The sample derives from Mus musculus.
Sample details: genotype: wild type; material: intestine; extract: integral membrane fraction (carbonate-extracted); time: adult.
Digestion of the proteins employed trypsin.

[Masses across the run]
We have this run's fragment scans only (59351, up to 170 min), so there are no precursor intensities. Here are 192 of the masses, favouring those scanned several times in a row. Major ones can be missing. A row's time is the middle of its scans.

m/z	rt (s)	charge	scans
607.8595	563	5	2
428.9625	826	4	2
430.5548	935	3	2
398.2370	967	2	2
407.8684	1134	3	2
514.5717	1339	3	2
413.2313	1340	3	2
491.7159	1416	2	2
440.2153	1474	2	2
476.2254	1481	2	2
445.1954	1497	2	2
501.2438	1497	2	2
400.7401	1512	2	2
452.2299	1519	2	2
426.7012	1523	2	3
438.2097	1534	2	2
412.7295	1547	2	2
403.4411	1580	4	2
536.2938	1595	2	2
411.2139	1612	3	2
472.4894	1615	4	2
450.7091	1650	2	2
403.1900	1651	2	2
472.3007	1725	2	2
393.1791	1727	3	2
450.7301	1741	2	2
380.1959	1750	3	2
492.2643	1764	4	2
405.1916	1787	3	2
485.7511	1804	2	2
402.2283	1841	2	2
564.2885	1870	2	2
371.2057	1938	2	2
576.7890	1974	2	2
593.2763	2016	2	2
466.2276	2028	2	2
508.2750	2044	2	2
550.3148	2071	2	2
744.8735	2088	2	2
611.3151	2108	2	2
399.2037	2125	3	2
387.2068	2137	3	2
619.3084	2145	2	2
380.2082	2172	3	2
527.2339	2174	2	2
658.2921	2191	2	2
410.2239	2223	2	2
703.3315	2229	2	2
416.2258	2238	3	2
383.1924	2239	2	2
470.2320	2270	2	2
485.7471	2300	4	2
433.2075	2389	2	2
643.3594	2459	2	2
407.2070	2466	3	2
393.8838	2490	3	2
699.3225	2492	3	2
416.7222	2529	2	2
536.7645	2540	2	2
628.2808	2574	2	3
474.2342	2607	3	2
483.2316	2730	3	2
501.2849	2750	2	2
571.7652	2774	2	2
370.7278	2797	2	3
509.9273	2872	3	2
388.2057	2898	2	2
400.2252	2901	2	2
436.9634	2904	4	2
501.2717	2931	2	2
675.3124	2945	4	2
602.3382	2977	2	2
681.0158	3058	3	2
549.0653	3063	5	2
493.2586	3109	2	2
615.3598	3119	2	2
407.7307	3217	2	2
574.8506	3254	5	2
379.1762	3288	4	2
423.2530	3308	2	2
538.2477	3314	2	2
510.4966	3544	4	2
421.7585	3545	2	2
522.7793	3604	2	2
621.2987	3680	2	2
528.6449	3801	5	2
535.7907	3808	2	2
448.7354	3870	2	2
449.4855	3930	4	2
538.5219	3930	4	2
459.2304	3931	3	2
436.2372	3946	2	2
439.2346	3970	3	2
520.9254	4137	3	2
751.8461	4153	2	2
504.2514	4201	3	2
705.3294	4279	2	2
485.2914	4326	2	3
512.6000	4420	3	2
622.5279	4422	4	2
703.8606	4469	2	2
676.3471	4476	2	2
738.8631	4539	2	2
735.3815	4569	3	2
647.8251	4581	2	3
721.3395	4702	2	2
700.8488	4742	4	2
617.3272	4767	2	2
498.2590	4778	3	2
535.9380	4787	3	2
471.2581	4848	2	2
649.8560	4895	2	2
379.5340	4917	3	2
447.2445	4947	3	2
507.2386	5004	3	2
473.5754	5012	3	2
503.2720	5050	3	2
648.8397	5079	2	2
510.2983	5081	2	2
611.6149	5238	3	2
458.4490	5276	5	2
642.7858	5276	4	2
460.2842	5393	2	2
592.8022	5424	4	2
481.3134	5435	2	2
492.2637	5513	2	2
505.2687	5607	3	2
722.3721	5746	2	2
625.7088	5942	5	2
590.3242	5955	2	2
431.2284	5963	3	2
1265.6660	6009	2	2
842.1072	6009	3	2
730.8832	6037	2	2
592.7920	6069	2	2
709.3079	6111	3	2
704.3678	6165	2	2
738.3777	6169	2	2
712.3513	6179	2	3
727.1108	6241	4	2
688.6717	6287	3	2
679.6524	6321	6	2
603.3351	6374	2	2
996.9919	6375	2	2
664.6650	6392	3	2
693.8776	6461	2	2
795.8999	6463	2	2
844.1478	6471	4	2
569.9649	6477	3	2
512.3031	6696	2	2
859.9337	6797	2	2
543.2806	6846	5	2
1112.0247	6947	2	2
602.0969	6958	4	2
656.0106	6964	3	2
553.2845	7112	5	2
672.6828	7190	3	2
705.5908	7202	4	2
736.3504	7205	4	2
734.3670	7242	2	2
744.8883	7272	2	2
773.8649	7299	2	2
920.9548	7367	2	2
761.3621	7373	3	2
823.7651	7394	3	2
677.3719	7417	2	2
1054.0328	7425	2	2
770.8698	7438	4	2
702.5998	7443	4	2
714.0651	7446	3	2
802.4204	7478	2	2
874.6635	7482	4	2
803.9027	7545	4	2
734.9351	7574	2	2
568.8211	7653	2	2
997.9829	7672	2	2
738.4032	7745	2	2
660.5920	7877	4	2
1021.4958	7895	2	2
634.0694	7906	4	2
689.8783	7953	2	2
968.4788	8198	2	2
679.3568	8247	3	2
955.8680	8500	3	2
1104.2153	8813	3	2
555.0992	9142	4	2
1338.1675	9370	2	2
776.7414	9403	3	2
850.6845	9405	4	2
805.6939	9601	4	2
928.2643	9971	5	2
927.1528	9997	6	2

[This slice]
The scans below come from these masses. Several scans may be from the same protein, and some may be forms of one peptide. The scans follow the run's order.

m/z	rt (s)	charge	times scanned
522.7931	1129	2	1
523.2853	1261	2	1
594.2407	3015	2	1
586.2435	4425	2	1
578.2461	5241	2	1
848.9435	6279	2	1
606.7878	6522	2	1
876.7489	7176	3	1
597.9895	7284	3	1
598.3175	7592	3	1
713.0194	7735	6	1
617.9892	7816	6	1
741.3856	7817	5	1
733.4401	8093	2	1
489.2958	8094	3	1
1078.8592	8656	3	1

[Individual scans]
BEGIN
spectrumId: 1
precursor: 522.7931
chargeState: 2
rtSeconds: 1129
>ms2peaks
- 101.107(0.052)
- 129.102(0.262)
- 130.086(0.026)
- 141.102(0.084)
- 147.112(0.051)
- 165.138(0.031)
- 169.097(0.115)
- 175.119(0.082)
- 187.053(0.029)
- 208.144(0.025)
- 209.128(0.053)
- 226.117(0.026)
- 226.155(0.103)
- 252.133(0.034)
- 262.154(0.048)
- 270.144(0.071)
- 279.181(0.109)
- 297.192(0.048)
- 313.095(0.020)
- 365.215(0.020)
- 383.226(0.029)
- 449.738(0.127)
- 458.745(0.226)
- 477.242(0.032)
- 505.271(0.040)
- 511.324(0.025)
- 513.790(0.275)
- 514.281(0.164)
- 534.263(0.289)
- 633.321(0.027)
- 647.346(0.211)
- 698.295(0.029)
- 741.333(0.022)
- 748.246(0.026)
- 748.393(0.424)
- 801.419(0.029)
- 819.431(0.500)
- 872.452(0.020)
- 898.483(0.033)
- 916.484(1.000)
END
Best candidate: KPATLGSNTR (99%)
Protein: UDP-glucuronosyltransferase 2A3 (Ugt2a3, Q8BWQ1)
Assignments: a1 101.107 | int(PA-28) 141.102 | int(PA) 169.097 | y1 175.119 | b2-18 208.144 | b2-17 209.128 | b2 226.155 | int(PAT-18) 252.133 | int(PAT) 270.144 | b3-18 279.181 | b3 297.192 | int(PATL) 383.226 | y9-18^2 449.738 | y9^2 458.745 | y4 477.242 | b5 511.324 | parent-18^2 513.790 | parent-17^2 514.281 | y5 534.263 | y6 647.346 | y7 748.393 | y8-18 801.419 | y8 819.431 | y9 916.484

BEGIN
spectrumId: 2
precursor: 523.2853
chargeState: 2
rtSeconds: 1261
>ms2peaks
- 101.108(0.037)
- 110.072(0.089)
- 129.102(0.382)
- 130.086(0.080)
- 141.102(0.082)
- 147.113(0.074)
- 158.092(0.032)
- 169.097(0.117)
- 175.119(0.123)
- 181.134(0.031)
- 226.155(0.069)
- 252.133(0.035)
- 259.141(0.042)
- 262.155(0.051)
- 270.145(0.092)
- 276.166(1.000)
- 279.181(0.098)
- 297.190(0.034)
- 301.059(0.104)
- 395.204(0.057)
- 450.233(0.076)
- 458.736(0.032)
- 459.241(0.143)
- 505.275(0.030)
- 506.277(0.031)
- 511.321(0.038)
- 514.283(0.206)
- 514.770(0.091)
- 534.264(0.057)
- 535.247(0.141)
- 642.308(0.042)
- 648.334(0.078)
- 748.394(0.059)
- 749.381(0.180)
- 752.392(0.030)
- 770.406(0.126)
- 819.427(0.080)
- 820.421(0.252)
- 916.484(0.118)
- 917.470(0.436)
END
Relative to scan 1, this peptide measures about 0.98 Da heavier. Recurring here: that scan's b2, b3, b5 and y1. Moved by the same mass: that scan's y5 to 535.247, y6 to 648.334, y7 to 749.381, y8 to 820.421, y9 to 917.470.
Best candidate: KPATLGSN[Deamidated]TR (99%)
Protein: UDP-glucuronosyltransferase 2A3 (Ugt2a3, Q8BWQ1)
Assignments: a1 101.108 | int(PA-28) 141.102 | y1-17 158.092 | int(PA) 169.097 | y1 175.119 | b2 226.155 | int(PAT-18) 252.133 | y2-17 259.141 | int(PAT) 270.145 | y2 276.166 | b3-18 279.181 | b3 297.190 | y9-18^2 450.233 | y9^2 459.241 | b5 511.321 | parent-18^2 514.283 | parent-17^2 514.770 | y5 535.247 | y6 648.334 | y7 749.381 | b8-18 752.392 | b8 770.406 | y8 820.421 | y9 917.470

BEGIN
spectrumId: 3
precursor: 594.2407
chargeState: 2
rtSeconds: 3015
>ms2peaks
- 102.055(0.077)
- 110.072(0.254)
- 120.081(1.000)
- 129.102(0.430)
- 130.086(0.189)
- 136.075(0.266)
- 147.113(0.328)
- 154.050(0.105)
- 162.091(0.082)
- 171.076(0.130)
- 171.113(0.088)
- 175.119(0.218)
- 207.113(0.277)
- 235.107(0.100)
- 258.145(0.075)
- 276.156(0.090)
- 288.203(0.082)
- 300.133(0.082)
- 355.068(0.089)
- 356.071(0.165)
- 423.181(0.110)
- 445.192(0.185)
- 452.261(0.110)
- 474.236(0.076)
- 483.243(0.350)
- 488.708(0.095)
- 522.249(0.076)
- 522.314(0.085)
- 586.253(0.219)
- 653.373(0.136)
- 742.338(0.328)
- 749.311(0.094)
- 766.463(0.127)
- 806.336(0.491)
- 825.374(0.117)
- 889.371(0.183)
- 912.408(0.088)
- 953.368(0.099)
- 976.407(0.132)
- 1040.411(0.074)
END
Best candidate: FSM[Oxidation]GYYM[Oxidation]EK (99%)
Protein: UDP-glucuronosyltransferase 2A3 (Ugt2a3, Q8BWQ1)
Assignments: imm(E) 102.055 | imm(F) 120.081 | y1-18 129.102 | y1-17 130.086 | imm(Y) 136.075 | y1 147.113 | a2 207.113 | b2 235.107 | y2-18 258.145 | y2 276.156 | y4 586.253 | y6-64 742.338 | y5 749.311 | y6 806.336 | y7-64 889.371 | y7 953.368 | y8-64 976.407 | y8 1040.411

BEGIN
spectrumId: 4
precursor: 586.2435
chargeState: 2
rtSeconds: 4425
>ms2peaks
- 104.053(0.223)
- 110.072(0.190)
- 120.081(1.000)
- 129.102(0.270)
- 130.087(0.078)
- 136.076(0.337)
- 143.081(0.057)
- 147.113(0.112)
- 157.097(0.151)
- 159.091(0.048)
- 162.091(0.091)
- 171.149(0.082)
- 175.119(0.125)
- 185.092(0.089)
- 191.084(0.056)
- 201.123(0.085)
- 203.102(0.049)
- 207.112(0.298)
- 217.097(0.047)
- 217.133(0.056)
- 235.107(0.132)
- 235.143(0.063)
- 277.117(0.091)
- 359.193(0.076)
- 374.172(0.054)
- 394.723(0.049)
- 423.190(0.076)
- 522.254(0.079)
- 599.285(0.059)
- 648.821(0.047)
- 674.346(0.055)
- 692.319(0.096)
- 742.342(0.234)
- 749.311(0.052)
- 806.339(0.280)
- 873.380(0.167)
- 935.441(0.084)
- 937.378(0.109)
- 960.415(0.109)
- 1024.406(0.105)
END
Compared with scan 3, this peptide measures about 15.99 Da lighter. Shared peaks include scan 3's b2, y1, y5 and y6. Moved by the same mass: that scan's y7 to 937.378, y8 to 1024.406.
Best candidate: FSMGYYM[Oxidation]EK (99%)
Protein: UDP-glucuronosyltransferase 2A3 (Ugt2a3, Q8BWQ1)
Assignments: imm(M) 104.053 | imm(F) 120.081 | y1-18 129.102 | y1-17 130.087 | imm(Y) 136.076 | y1 147.113 | a2 207.112 | b2-18 217.097 | b2 235.107 | y3-64 359.193 | y3 423.190 | y4-64 522.254 | y6-64 742.342 | y5 749.311 | y6 806.339 | y7-64 873.380 | y7 937.378 | y8-64 960.415 | y8 1024.406

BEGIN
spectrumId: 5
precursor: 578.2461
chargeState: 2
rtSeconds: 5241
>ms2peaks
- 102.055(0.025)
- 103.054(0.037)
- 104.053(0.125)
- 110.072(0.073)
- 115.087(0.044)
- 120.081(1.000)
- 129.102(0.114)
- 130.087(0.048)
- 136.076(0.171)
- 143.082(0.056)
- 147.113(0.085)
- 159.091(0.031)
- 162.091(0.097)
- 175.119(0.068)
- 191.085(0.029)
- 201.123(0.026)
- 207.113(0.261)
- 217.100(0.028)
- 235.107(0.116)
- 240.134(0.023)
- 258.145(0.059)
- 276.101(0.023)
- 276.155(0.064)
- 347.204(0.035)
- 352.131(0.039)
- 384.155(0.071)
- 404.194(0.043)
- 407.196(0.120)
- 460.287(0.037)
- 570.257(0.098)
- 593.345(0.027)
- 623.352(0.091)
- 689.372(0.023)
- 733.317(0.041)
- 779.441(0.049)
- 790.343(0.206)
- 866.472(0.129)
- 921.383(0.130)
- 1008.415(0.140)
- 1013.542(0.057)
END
Relative to scan 4, the neutral mass is about 15.99 Da lighter. Recurring here: scan 4's b2 and y1. Moved by the same mass: scan 4's y3 to 407.196, y5 to 733.317, y6 to 790.343, y7 to 921.383, y8 to 1008.415.
Best candidate: FSMGYYMEK (99%)
Protein: UDP-glucuronosyltransferase 2A3 (Ugt2a3, Q8BWQ1)
Assignments: imm(E) 102.055 | imm(M) 104.053 | imm(F) 120.081 | y1-18 129.102 | y1-17 130.087 | imm(Y) 136.076 | y1 147.113 | a2 207.113 | b2-18 217.100 | b2 235.107 | y2-18 258.145 | int(SMG) 276.101 | y2 276.155 | int(MGY) 352.131 | int(GYY) 384.155 | y3 407.196 | y4 570.257 | y5 733.317 | y6 790.343 | y7 921.383 | y8 1008.415

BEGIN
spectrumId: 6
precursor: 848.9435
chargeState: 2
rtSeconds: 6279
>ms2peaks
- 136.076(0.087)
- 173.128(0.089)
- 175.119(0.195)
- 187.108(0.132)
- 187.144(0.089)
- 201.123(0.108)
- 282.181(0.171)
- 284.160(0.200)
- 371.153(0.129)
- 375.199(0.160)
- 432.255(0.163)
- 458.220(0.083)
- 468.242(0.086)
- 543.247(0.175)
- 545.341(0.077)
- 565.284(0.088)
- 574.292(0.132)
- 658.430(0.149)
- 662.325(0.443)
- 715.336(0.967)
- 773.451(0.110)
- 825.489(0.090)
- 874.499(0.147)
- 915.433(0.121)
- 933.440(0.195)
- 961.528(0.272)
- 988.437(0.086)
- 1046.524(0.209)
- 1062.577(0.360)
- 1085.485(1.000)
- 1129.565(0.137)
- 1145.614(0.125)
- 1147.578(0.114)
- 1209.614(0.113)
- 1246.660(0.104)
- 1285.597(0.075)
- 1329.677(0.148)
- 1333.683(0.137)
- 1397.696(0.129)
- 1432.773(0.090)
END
Best candidate: VSISTM[Oxidation]TSTDLLSAVR (99%)
Protein: UDP-glucuronosyltransferase 2A3 (Ugt2a3, Q8BWQ1)
Assignments: y1 175.119 | b2 187.108 | b3-18 282.181 | y4 432.255 | y5 545.341 | y6 658.430 | y7 773.451 | y8 874.499 | y9 961.528 | y10 1062.577 | y11-64 1145.614 | y11 1209.614 | y12-64 1246.660 | y13 1397.696

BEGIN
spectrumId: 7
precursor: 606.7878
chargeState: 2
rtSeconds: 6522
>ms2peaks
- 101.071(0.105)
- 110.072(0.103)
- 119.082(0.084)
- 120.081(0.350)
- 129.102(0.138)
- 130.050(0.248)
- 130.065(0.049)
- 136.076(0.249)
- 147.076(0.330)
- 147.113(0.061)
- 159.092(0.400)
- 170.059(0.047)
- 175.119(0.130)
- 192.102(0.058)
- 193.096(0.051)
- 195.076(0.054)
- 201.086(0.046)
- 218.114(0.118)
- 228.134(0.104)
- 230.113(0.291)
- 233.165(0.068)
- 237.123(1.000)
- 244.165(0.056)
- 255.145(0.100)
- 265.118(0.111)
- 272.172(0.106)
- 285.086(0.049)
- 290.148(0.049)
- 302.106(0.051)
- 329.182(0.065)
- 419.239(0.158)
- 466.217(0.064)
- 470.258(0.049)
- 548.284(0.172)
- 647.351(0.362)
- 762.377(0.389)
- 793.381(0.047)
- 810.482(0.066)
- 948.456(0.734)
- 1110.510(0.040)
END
Best candidate: TYWDVEFPR (99%)
Protein: UDP-glucuronosyltransferase 2A3 (Ugt2a3, Q8BWQ1)
Assignments: imm(F) 120.081 | imm(Y) 136.076 | imm(W) 159.092 | y1 175.119 | a2 237.123 | y2-17 255.145 | b2 265.118 | y2 272.172 | y3 419.239 | y7-17^2 466.217 | y4 548.284 | y5 647.351 | y6 762.377 | y7 948.456

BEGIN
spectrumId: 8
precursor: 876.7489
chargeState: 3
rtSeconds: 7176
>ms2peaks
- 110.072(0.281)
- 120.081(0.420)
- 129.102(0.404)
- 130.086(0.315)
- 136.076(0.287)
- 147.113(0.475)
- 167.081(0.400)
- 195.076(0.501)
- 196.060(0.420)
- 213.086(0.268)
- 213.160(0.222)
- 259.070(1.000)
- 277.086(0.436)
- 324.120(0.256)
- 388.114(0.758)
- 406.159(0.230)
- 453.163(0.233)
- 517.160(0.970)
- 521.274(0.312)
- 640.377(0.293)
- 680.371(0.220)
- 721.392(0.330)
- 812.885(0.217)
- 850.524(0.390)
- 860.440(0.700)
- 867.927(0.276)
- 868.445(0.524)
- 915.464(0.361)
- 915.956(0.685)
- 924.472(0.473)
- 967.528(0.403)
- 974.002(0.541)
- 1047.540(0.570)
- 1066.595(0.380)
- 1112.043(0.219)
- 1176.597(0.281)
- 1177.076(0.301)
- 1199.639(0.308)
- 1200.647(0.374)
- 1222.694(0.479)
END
Best candidate: EM[Oxidation]EEFVQSSGEHGVVVFSLGSMVK (99%)
Protein: UDP-glucuronosyltransferase 2A3 (Ugt2a3, Q8BWQ1)
Assignments: imm(H) 110.072 | imm(F) 120.081 | y1-18 129.102 | y1-17 130.086 | y1 147.113 | b2-64 213.086 | b2-18 259.070 | b2 277.086 | b3-18 388.114 | int(EEF) 406.159 | b4-18 517.160 | y5 521.274 | y13^2 680.371 | y7 721.392 | y17^2 860.440 | y18-18^2 915.464 | y18-17^2 915.956 | y18^2 924.472 | y9 967.528 | y19^2 974.002 | y20^2 1047.540 | y10 1066.595 | y12 1222.694

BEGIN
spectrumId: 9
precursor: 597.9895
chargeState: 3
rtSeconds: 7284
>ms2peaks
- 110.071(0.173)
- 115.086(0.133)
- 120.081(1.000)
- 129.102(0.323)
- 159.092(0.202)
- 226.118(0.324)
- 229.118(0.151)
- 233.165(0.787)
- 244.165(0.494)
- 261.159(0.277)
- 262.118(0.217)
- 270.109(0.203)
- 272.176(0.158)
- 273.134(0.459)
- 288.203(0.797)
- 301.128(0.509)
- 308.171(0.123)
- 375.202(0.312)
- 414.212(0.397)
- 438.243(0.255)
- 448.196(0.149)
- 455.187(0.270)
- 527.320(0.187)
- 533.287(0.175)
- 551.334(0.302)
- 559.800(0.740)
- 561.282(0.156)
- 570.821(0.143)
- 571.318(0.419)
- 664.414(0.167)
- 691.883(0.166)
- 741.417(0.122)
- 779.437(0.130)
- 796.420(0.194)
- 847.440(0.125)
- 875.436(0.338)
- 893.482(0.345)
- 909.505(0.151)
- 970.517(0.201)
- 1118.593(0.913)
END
Best candidate: LFNWIPQNDLLGHPK (99%)
Protein: UDP-glucuronosyltransferase 2A3 (Ugt2a3, Q8BWQ1)
Assignments: imm(H) 110.071 | imm(F) 120.081 | y1-18 129.102 | imm(W) 159.092 | int(PQ) 226.118 | int(DL) 229.118 | a2 233.165 | y2 244.165 | b2 261.159 | int(FN) 262.118 | int(NW-28) 273.134 | int(NW) 301.128 | int(LGH) 308.171 | b3 375.202 | int(NWI) 414.212 | y4 438.243 | int(FNW) 448.196 | int(PQND) 455.187 | a4 533.287 | y5 551.334 | y10^2 559.800 | b4 561.282 | y6 664.414 | y7 779.437 | y8 893.482 | y10 1118.593
Another precursor seems to contribute: AKDIVPGDIVEIAVGDKVPADIR (4+, m/z 598.34): y2 288.203 | b5 527.320 | y5 571.318 | b8 796.420 | b9 909.505

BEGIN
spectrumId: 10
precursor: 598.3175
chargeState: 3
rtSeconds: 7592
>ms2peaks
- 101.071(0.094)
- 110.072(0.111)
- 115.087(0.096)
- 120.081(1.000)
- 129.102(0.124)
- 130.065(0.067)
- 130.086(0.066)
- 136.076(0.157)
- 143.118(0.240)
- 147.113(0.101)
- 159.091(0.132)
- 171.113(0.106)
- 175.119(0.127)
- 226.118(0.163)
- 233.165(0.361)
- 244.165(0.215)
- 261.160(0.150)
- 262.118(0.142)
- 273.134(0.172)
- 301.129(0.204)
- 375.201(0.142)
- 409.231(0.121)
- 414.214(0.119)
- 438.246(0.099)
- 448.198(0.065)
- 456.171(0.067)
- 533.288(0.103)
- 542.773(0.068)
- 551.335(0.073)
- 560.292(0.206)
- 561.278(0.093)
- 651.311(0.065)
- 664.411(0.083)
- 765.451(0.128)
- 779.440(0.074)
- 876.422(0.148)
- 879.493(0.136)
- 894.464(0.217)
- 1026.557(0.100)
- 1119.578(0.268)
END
Against scan 9, the neutral mass is about 0.98 Da heavier. Recurring here: scan 9's b2, b3, b4, y2, y4, y5, y6 and y7. Moved by the same mass, divided by the ion's charge: that scan's y8 to 894.464, y10 to 1119.578, y10^2 to 560.292.
Best candidate: LFNWIPQN[Deamidated]DLLGHPK (98%)
Protein: UDP-glucuronosyltransferase 2A3 (Ugt2a3, Q8BWQ1)
Assignments: imm(Q) 101.071 | imm(H) 110.072 | imm(F) 120.081 | y1-18 129.102 | y1-17 130.086 | int(LG-28) 143.118 | y1 147.113 | imm(W) 159.091 | int(LG) 171.113 | int(PQ) 226.118 | a2 233.165 | y2 244.165 | b2 261.160 | int(FN) 262.118 | int(NW-28) 273.134 | int(NW) 301.129 | b3 375.201 | int(NWI) 414.214 | y4 438.246 | int(FNW) 448.198 | int(PQN[Deamidated]D) 456.171 | a4 533.288 | y5 551.335 | y10^2 560.292 | b4 561.278 | y6 664.411 | y7 779.440 | y8 894.464 | y10 1119.578

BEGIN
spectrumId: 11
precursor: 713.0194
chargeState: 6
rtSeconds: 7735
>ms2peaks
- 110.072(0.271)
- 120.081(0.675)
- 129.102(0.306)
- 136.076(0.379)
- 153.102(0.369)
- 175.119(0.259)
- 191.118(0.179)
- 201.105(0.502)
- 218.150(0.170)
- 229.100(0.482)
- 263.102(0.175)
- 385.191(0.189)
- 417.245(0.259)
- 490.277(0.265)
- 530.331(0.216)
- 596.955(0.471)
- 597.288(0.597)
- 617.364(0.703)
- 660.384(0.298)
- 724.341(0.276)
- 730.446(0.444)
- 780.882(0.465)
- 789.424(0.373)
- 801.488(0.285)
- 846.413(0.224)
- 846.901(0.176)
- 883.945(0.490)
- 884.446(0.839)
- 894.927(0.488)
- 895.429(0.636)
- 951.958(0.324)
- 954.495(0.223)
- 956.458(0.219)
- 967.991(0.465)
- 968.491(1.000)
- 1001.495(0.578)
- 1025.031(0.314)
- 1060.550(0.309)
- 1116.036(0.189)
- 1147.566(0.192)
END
Best candidate: AFITHGGTNGIYEAIYHGVPMVGVPMLGDQPHNIAHMEAK (60%)
Protein: UDP-glucuronosyltransferase 2A3 (Ugt2a3, Q8BWQ1), if the peptide is right
Assignments: imm(H) 110.072 | imm(F) 120.081 | y1-18 129.102 | imm(Y) 136.076 | a2 191.118 | b2-18 201.105 | y2 218.150 | int(PM) 229.100 | int(GVPM) 385.191 | y16^3 596.955 | y16^3+i 597.288 | y13^2 724.341 | y14^2 780.882 | y16^2 894.927 | y16^2+i 895.429 | b18^2 951.958 | b10 956.458 | b19^2 1001.495 | y10 1147.566
Another precursor seems to contribute: LVTFLQHQQREEEAGPALALSLIER (4+, m/z 712.89): y1 175.119 | y3 417.245 | y4 530.331 | y5 617.364 | y6 730.446 | y7 801.488

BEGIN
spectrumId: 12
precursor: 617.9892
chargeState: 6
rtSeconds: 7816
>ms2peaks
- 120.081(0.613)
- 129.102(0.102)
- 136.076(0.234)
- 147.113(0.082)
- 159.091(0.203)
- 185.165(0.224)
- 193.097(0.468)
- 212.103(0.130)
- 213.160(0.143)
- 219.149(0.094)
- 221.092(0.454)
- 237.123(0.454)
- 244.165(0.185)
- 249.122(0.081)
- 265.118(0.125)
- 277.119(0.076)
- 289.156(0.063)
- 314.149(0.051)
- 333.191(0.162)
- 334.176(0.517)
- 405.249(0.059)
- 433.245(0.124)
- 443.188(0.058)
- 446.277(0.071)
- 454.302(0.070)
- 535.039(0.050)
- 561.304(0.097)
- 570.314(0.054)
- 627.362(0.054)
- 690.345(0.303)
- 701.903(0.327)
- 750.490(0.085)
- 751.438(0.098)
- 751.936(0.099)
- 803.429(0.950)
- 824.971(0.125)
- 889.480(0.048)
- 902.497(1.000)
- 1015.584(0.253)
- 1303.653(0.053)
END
Best candidate: TYWDVEFPRPYLPNFEFVGGLHC[Carbamidomethyl]KPAKPLPK (90%)
Protein: UDP-glucuronosyltransferase 2A3 (Ugt2a3, Q8BWQ1)
Assignments: imm(F) 120.081 | y1-18 129.102 | imm(Y) 136.076 | y1 147.113 | imm(W) 159.091 | a2 237.123 | y2 244.165 | b2 265.118 | y4 454.302 | int(PRPYL) 627.362 | y13^2 701.903 | y7 750.490 | y14^2 751.438 | y14^2+i 751.936 | y15^2 824.971
Another precursor seems to contribute: GYIVIEDLWK (2+, m/z 618.34): b2 221.092 | y2 333.191 | b3 334.176 | b4 433.245 | y3 446.277 | y4 561.304 | y5 690.345 | y6 803.429 | y7 902.497 | y8 1015.584

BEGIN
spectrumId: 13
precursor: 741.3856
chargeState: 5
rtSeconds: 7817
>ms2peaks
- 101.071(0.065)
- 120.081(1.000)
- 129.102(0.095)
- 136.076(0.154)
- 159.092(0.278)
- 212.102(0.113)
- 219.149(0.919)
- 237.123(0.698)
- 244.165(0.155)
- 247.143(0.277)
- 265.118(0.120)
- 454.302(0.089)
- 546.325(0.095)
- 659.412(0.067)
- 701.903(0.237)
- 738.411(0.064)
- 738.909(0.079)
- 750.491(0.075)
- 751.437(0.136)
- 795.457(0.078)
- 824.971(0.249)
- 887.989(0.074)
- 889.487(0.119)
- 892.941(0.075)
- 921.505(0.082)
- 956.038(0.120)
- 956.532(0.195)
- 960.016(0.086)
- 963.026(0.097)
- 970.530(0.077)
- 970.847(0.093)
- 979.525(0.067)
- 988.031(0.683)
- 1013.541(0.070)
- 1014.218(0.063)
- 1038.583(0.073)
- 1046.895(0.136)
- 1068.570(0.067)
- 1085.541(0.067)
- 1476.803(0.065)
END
The same neutral mass as scan 12, in a different charge state and at about the same time. Recurring here: that scan's b2, y2, y4, y7, y13^2, y14^2 and y15^2.
Best candidate: TYWDVEFPRPYLPNFEFVGGLHC[Carbamidomethyl]KPAKPLPK (90%)
Protein: UDP-glucuronosyltransferase 2A3 (Ugt2a3, Q8BWQ1)
Assignments: imm(F) 120.081 | y1-18 129.102 | imm(Y) 136.076 | imm(W) 159.092 | int(PN) 212.102 | int(FV-28) 219.149 | a2 237.123 | y2 244.165 | int(FV) 247.143 | b2 265.118 | y4 454.302 | y13^2 701.903 | y7 750.491 | y14^2 751.437 | y15^2 824.971 | y16^2 889.487 | y24^3 921.505 | y17^2 963.026 | y25^3 970.530 | y26^3 1013.541 | y19^2 1068.570

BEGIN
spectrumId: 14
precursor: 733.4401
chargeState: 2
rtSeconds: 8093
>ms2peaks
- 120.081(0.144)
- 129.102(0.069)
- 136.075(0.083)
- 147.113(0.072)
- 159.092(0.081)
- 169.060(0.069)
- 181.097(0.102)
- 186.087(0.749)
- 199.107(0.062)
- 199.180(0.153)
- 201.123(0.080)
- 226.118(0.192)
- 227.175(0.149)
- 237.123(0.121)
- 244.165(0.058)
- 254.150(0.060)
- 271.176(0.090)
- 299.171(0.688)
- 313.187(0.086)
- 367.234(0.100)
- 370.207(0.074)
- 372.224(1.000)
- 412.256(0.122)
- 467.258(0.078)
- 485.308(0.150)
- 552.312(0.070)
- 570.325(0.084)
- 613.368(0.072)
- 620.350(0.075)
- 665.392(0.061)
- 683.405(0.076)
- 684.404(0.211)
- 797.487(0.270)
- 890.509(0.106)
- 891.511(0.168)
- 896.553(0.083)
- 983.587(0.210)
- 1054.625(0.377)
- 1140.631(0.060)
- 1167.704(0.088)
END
Best candidate: ANLIASVLAQIPQK (99%)
Protein: UDP-glucuronosyltransferase 2A3 (Ugt2a3, Q8BWQ1)
Assignments: y1-18 129.102 | y1 147.113 | b2-17 169.060 | b2 186.087 | int(LI-28) 199.180 | int(PQ) 226.118 | int(LI) 227.175 | a3 271.176 | b3 299.171 | int(LAQ) 313.187 | y3 372.224 | b4 412.256 | int(QIPQ) 467.258 | y4 485.308 | b6-18 552.312 | b6 570.325 | y5 613.368 | y6 684.404 | y7 797.487 | y8 896.553 | y9 983.587 | y10 1054.625 | y11 1167.704

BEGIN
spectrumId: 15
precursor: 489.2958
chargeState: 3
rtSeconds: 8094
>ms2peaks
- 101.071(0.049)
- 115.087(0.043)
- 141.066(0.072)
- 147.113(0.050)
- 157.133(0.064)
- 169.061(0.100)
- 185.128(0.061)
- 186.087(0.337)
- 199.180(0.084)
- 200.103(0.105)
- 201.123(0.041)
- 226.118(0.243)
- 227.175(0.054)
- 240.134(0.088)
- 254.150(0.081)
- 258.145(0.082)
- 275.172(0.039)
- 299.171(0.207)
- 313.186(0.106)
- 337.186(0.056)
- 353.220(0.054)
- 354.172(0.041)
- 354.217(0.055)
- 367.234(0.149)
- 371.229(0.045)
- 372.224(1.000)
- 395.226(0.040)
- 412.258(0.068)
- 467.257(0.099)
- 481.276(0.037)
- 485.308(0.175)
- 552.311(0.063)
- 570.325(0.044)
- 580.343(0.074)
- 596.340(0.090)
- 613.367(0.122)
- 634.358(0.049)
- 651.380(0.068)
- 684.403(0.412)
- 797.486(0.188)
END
Same neutral mass as scan 14, in a different charge state and at about the same time. Recurring here: that scan's b4, b6, y1, y3, y4, y5, y6 and y7.
Best candidate: ANLIASVLAQIPQK (99%)
Protein: UDP-glucuronosyltransferase 2A3 (Ugt2a3, Q8BWQ1)
Assignments: imm(Q) 101.071 | y1 147.113 | int(IA-28) 157.133 | b2-17 169.061 | int(IA) 185.128 | b2 186.087 | int(LI-28) 199.180 | int(AQ) 200.103 | int(PQ) 226.118 | int(LI) 227.175 | y2-17 258.145 | y2 275.172 | b3 299.171 | int(LAQ) 313.186 | int(IASV) 371.229 | y3 372.224 | b4-17 395.226 | b4 412.258 | y4 485.308 | b6-18 552.311 | b6 570.325 | y5-17 596.340 | y5 613.367 | b7-18 651.380 | y6 684.403 | y7 797.486

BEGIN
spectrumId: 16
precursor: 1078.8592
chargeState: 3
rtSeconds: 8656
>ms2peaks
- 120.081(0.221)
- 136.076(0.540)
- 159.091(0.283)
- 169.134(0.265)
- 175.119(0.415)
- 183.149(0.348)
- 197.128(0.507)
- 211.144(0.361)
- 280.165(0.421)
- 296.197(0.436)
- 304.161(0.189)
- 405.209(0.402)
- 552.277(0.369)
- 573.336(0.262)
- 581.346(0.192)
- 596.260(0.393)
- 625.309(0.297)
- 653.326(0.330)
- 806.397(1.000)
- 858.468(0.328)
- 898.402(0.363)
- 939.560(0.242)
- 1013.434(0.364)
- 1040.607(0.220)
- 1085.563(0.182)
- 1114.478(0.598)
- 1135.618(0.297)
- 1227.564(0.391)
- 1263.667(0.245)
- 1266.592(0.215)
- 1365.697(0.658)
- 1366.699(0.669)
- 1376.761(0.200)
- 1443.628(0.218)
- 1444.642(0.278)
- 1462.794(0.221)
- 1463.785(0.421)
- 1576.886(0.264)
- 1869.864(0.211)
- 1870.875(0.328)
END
Best candidate: HC[Carbamidomethyl]GQLPIPLSYVPVVMSELTDNMTFTER (90%)
Protein: UDP-glucuronosyltransferase 2A3 (Ugt2a3, Q8BWQ1)
Assignments: imm(F) 120.081 | imm(Y) 136.076 | int(VP-28) 169.134 | y1 175.119 | int(LP-28) 183.149 | int(VP) 197.128 | int(LP) 211.144 | int(VPV) 296.197 | y2 304.161 | y3 405.209 | y4 552.277 | b5 596.260 | b11-17^2 625.309 | y5 653.326 | b7 806.397 | y7 898.402 | y8 1013.434 | b10-18 1085.563 | y9 1114.478 | y10 1227.564 | b12 1365.697 | b12+i 1366.699 | y12 1443.628 | y12+i 1444.642 | y16 1869.864 | y16+i 1870.875

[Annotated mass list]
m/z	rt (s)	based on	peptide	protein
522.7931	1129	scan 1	KPATLGSNTR	Ugt2a3
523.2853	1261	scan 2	KPATLGSN[Deamidated]TR	Ugt2a3
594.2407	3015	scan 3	FSM[Oxidation]GYYM[Oxidation]EK	Ugt2a3
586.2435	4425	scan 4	FSMGYYM[Oxidation]EK	Ugt2a3
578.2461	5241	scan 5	FSMGYYMEK	Ugt2a3
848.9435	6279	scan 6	VSISTM[Oxidation]TSTDLLSAVR	Ugt2a3
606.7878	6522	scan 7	TYWDVEFPR	Ugt2a3
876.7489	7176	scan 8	EM[Oxidation]EEFVQSSGEHGVVVFSLGSMVK	Ugt2a3
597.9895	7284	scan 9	LFNWIPQNDLLGHPK	Ugt2a3
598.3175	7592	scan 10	LFNWIPQN[Deamidated]DLLGHPK	Ugt2a3
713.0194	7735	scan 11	AFITHGGTNGIYEAIYHGVPMVGVPMLGDQPHNIAHMEAK (uncertain)	Ugt2a3, if the peptide is right
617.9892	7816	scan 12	TYWDVEFPRPYLPNFEFVGGLHC[Carbamidomethyl]KPAKPLPK	Ugt2a3
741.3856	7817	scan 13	TYWDVEFPRPYLPNFEFVGGLHC[Carbamidomethyl]KPAKPLPK	Ugt2a3
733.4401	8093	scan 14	ANLIASVLAQIPQK	Ugt2a3
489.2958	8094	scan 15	ANLIASVLAQIPQK	Ugt2a3
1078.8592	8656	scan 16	HC[Carbamidomethyl]GQLPIPLSYVPVVMSELTDNMTFTER	Ugt2a3

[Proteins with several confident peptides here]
- Scans 1, 2, 3, 4, 5, 6, 7, 8, 9, 10, 12, 13, 14, 15 and 16: 9 peptides of UDP-glucuronosyltransferase 2A3 (Ugt2a3, Q8BWQ1). These scans cover residues 174-210, 260-314, 321-334, 343-367 and 415-430 of its 534 residues. Scan 11 may belong here too.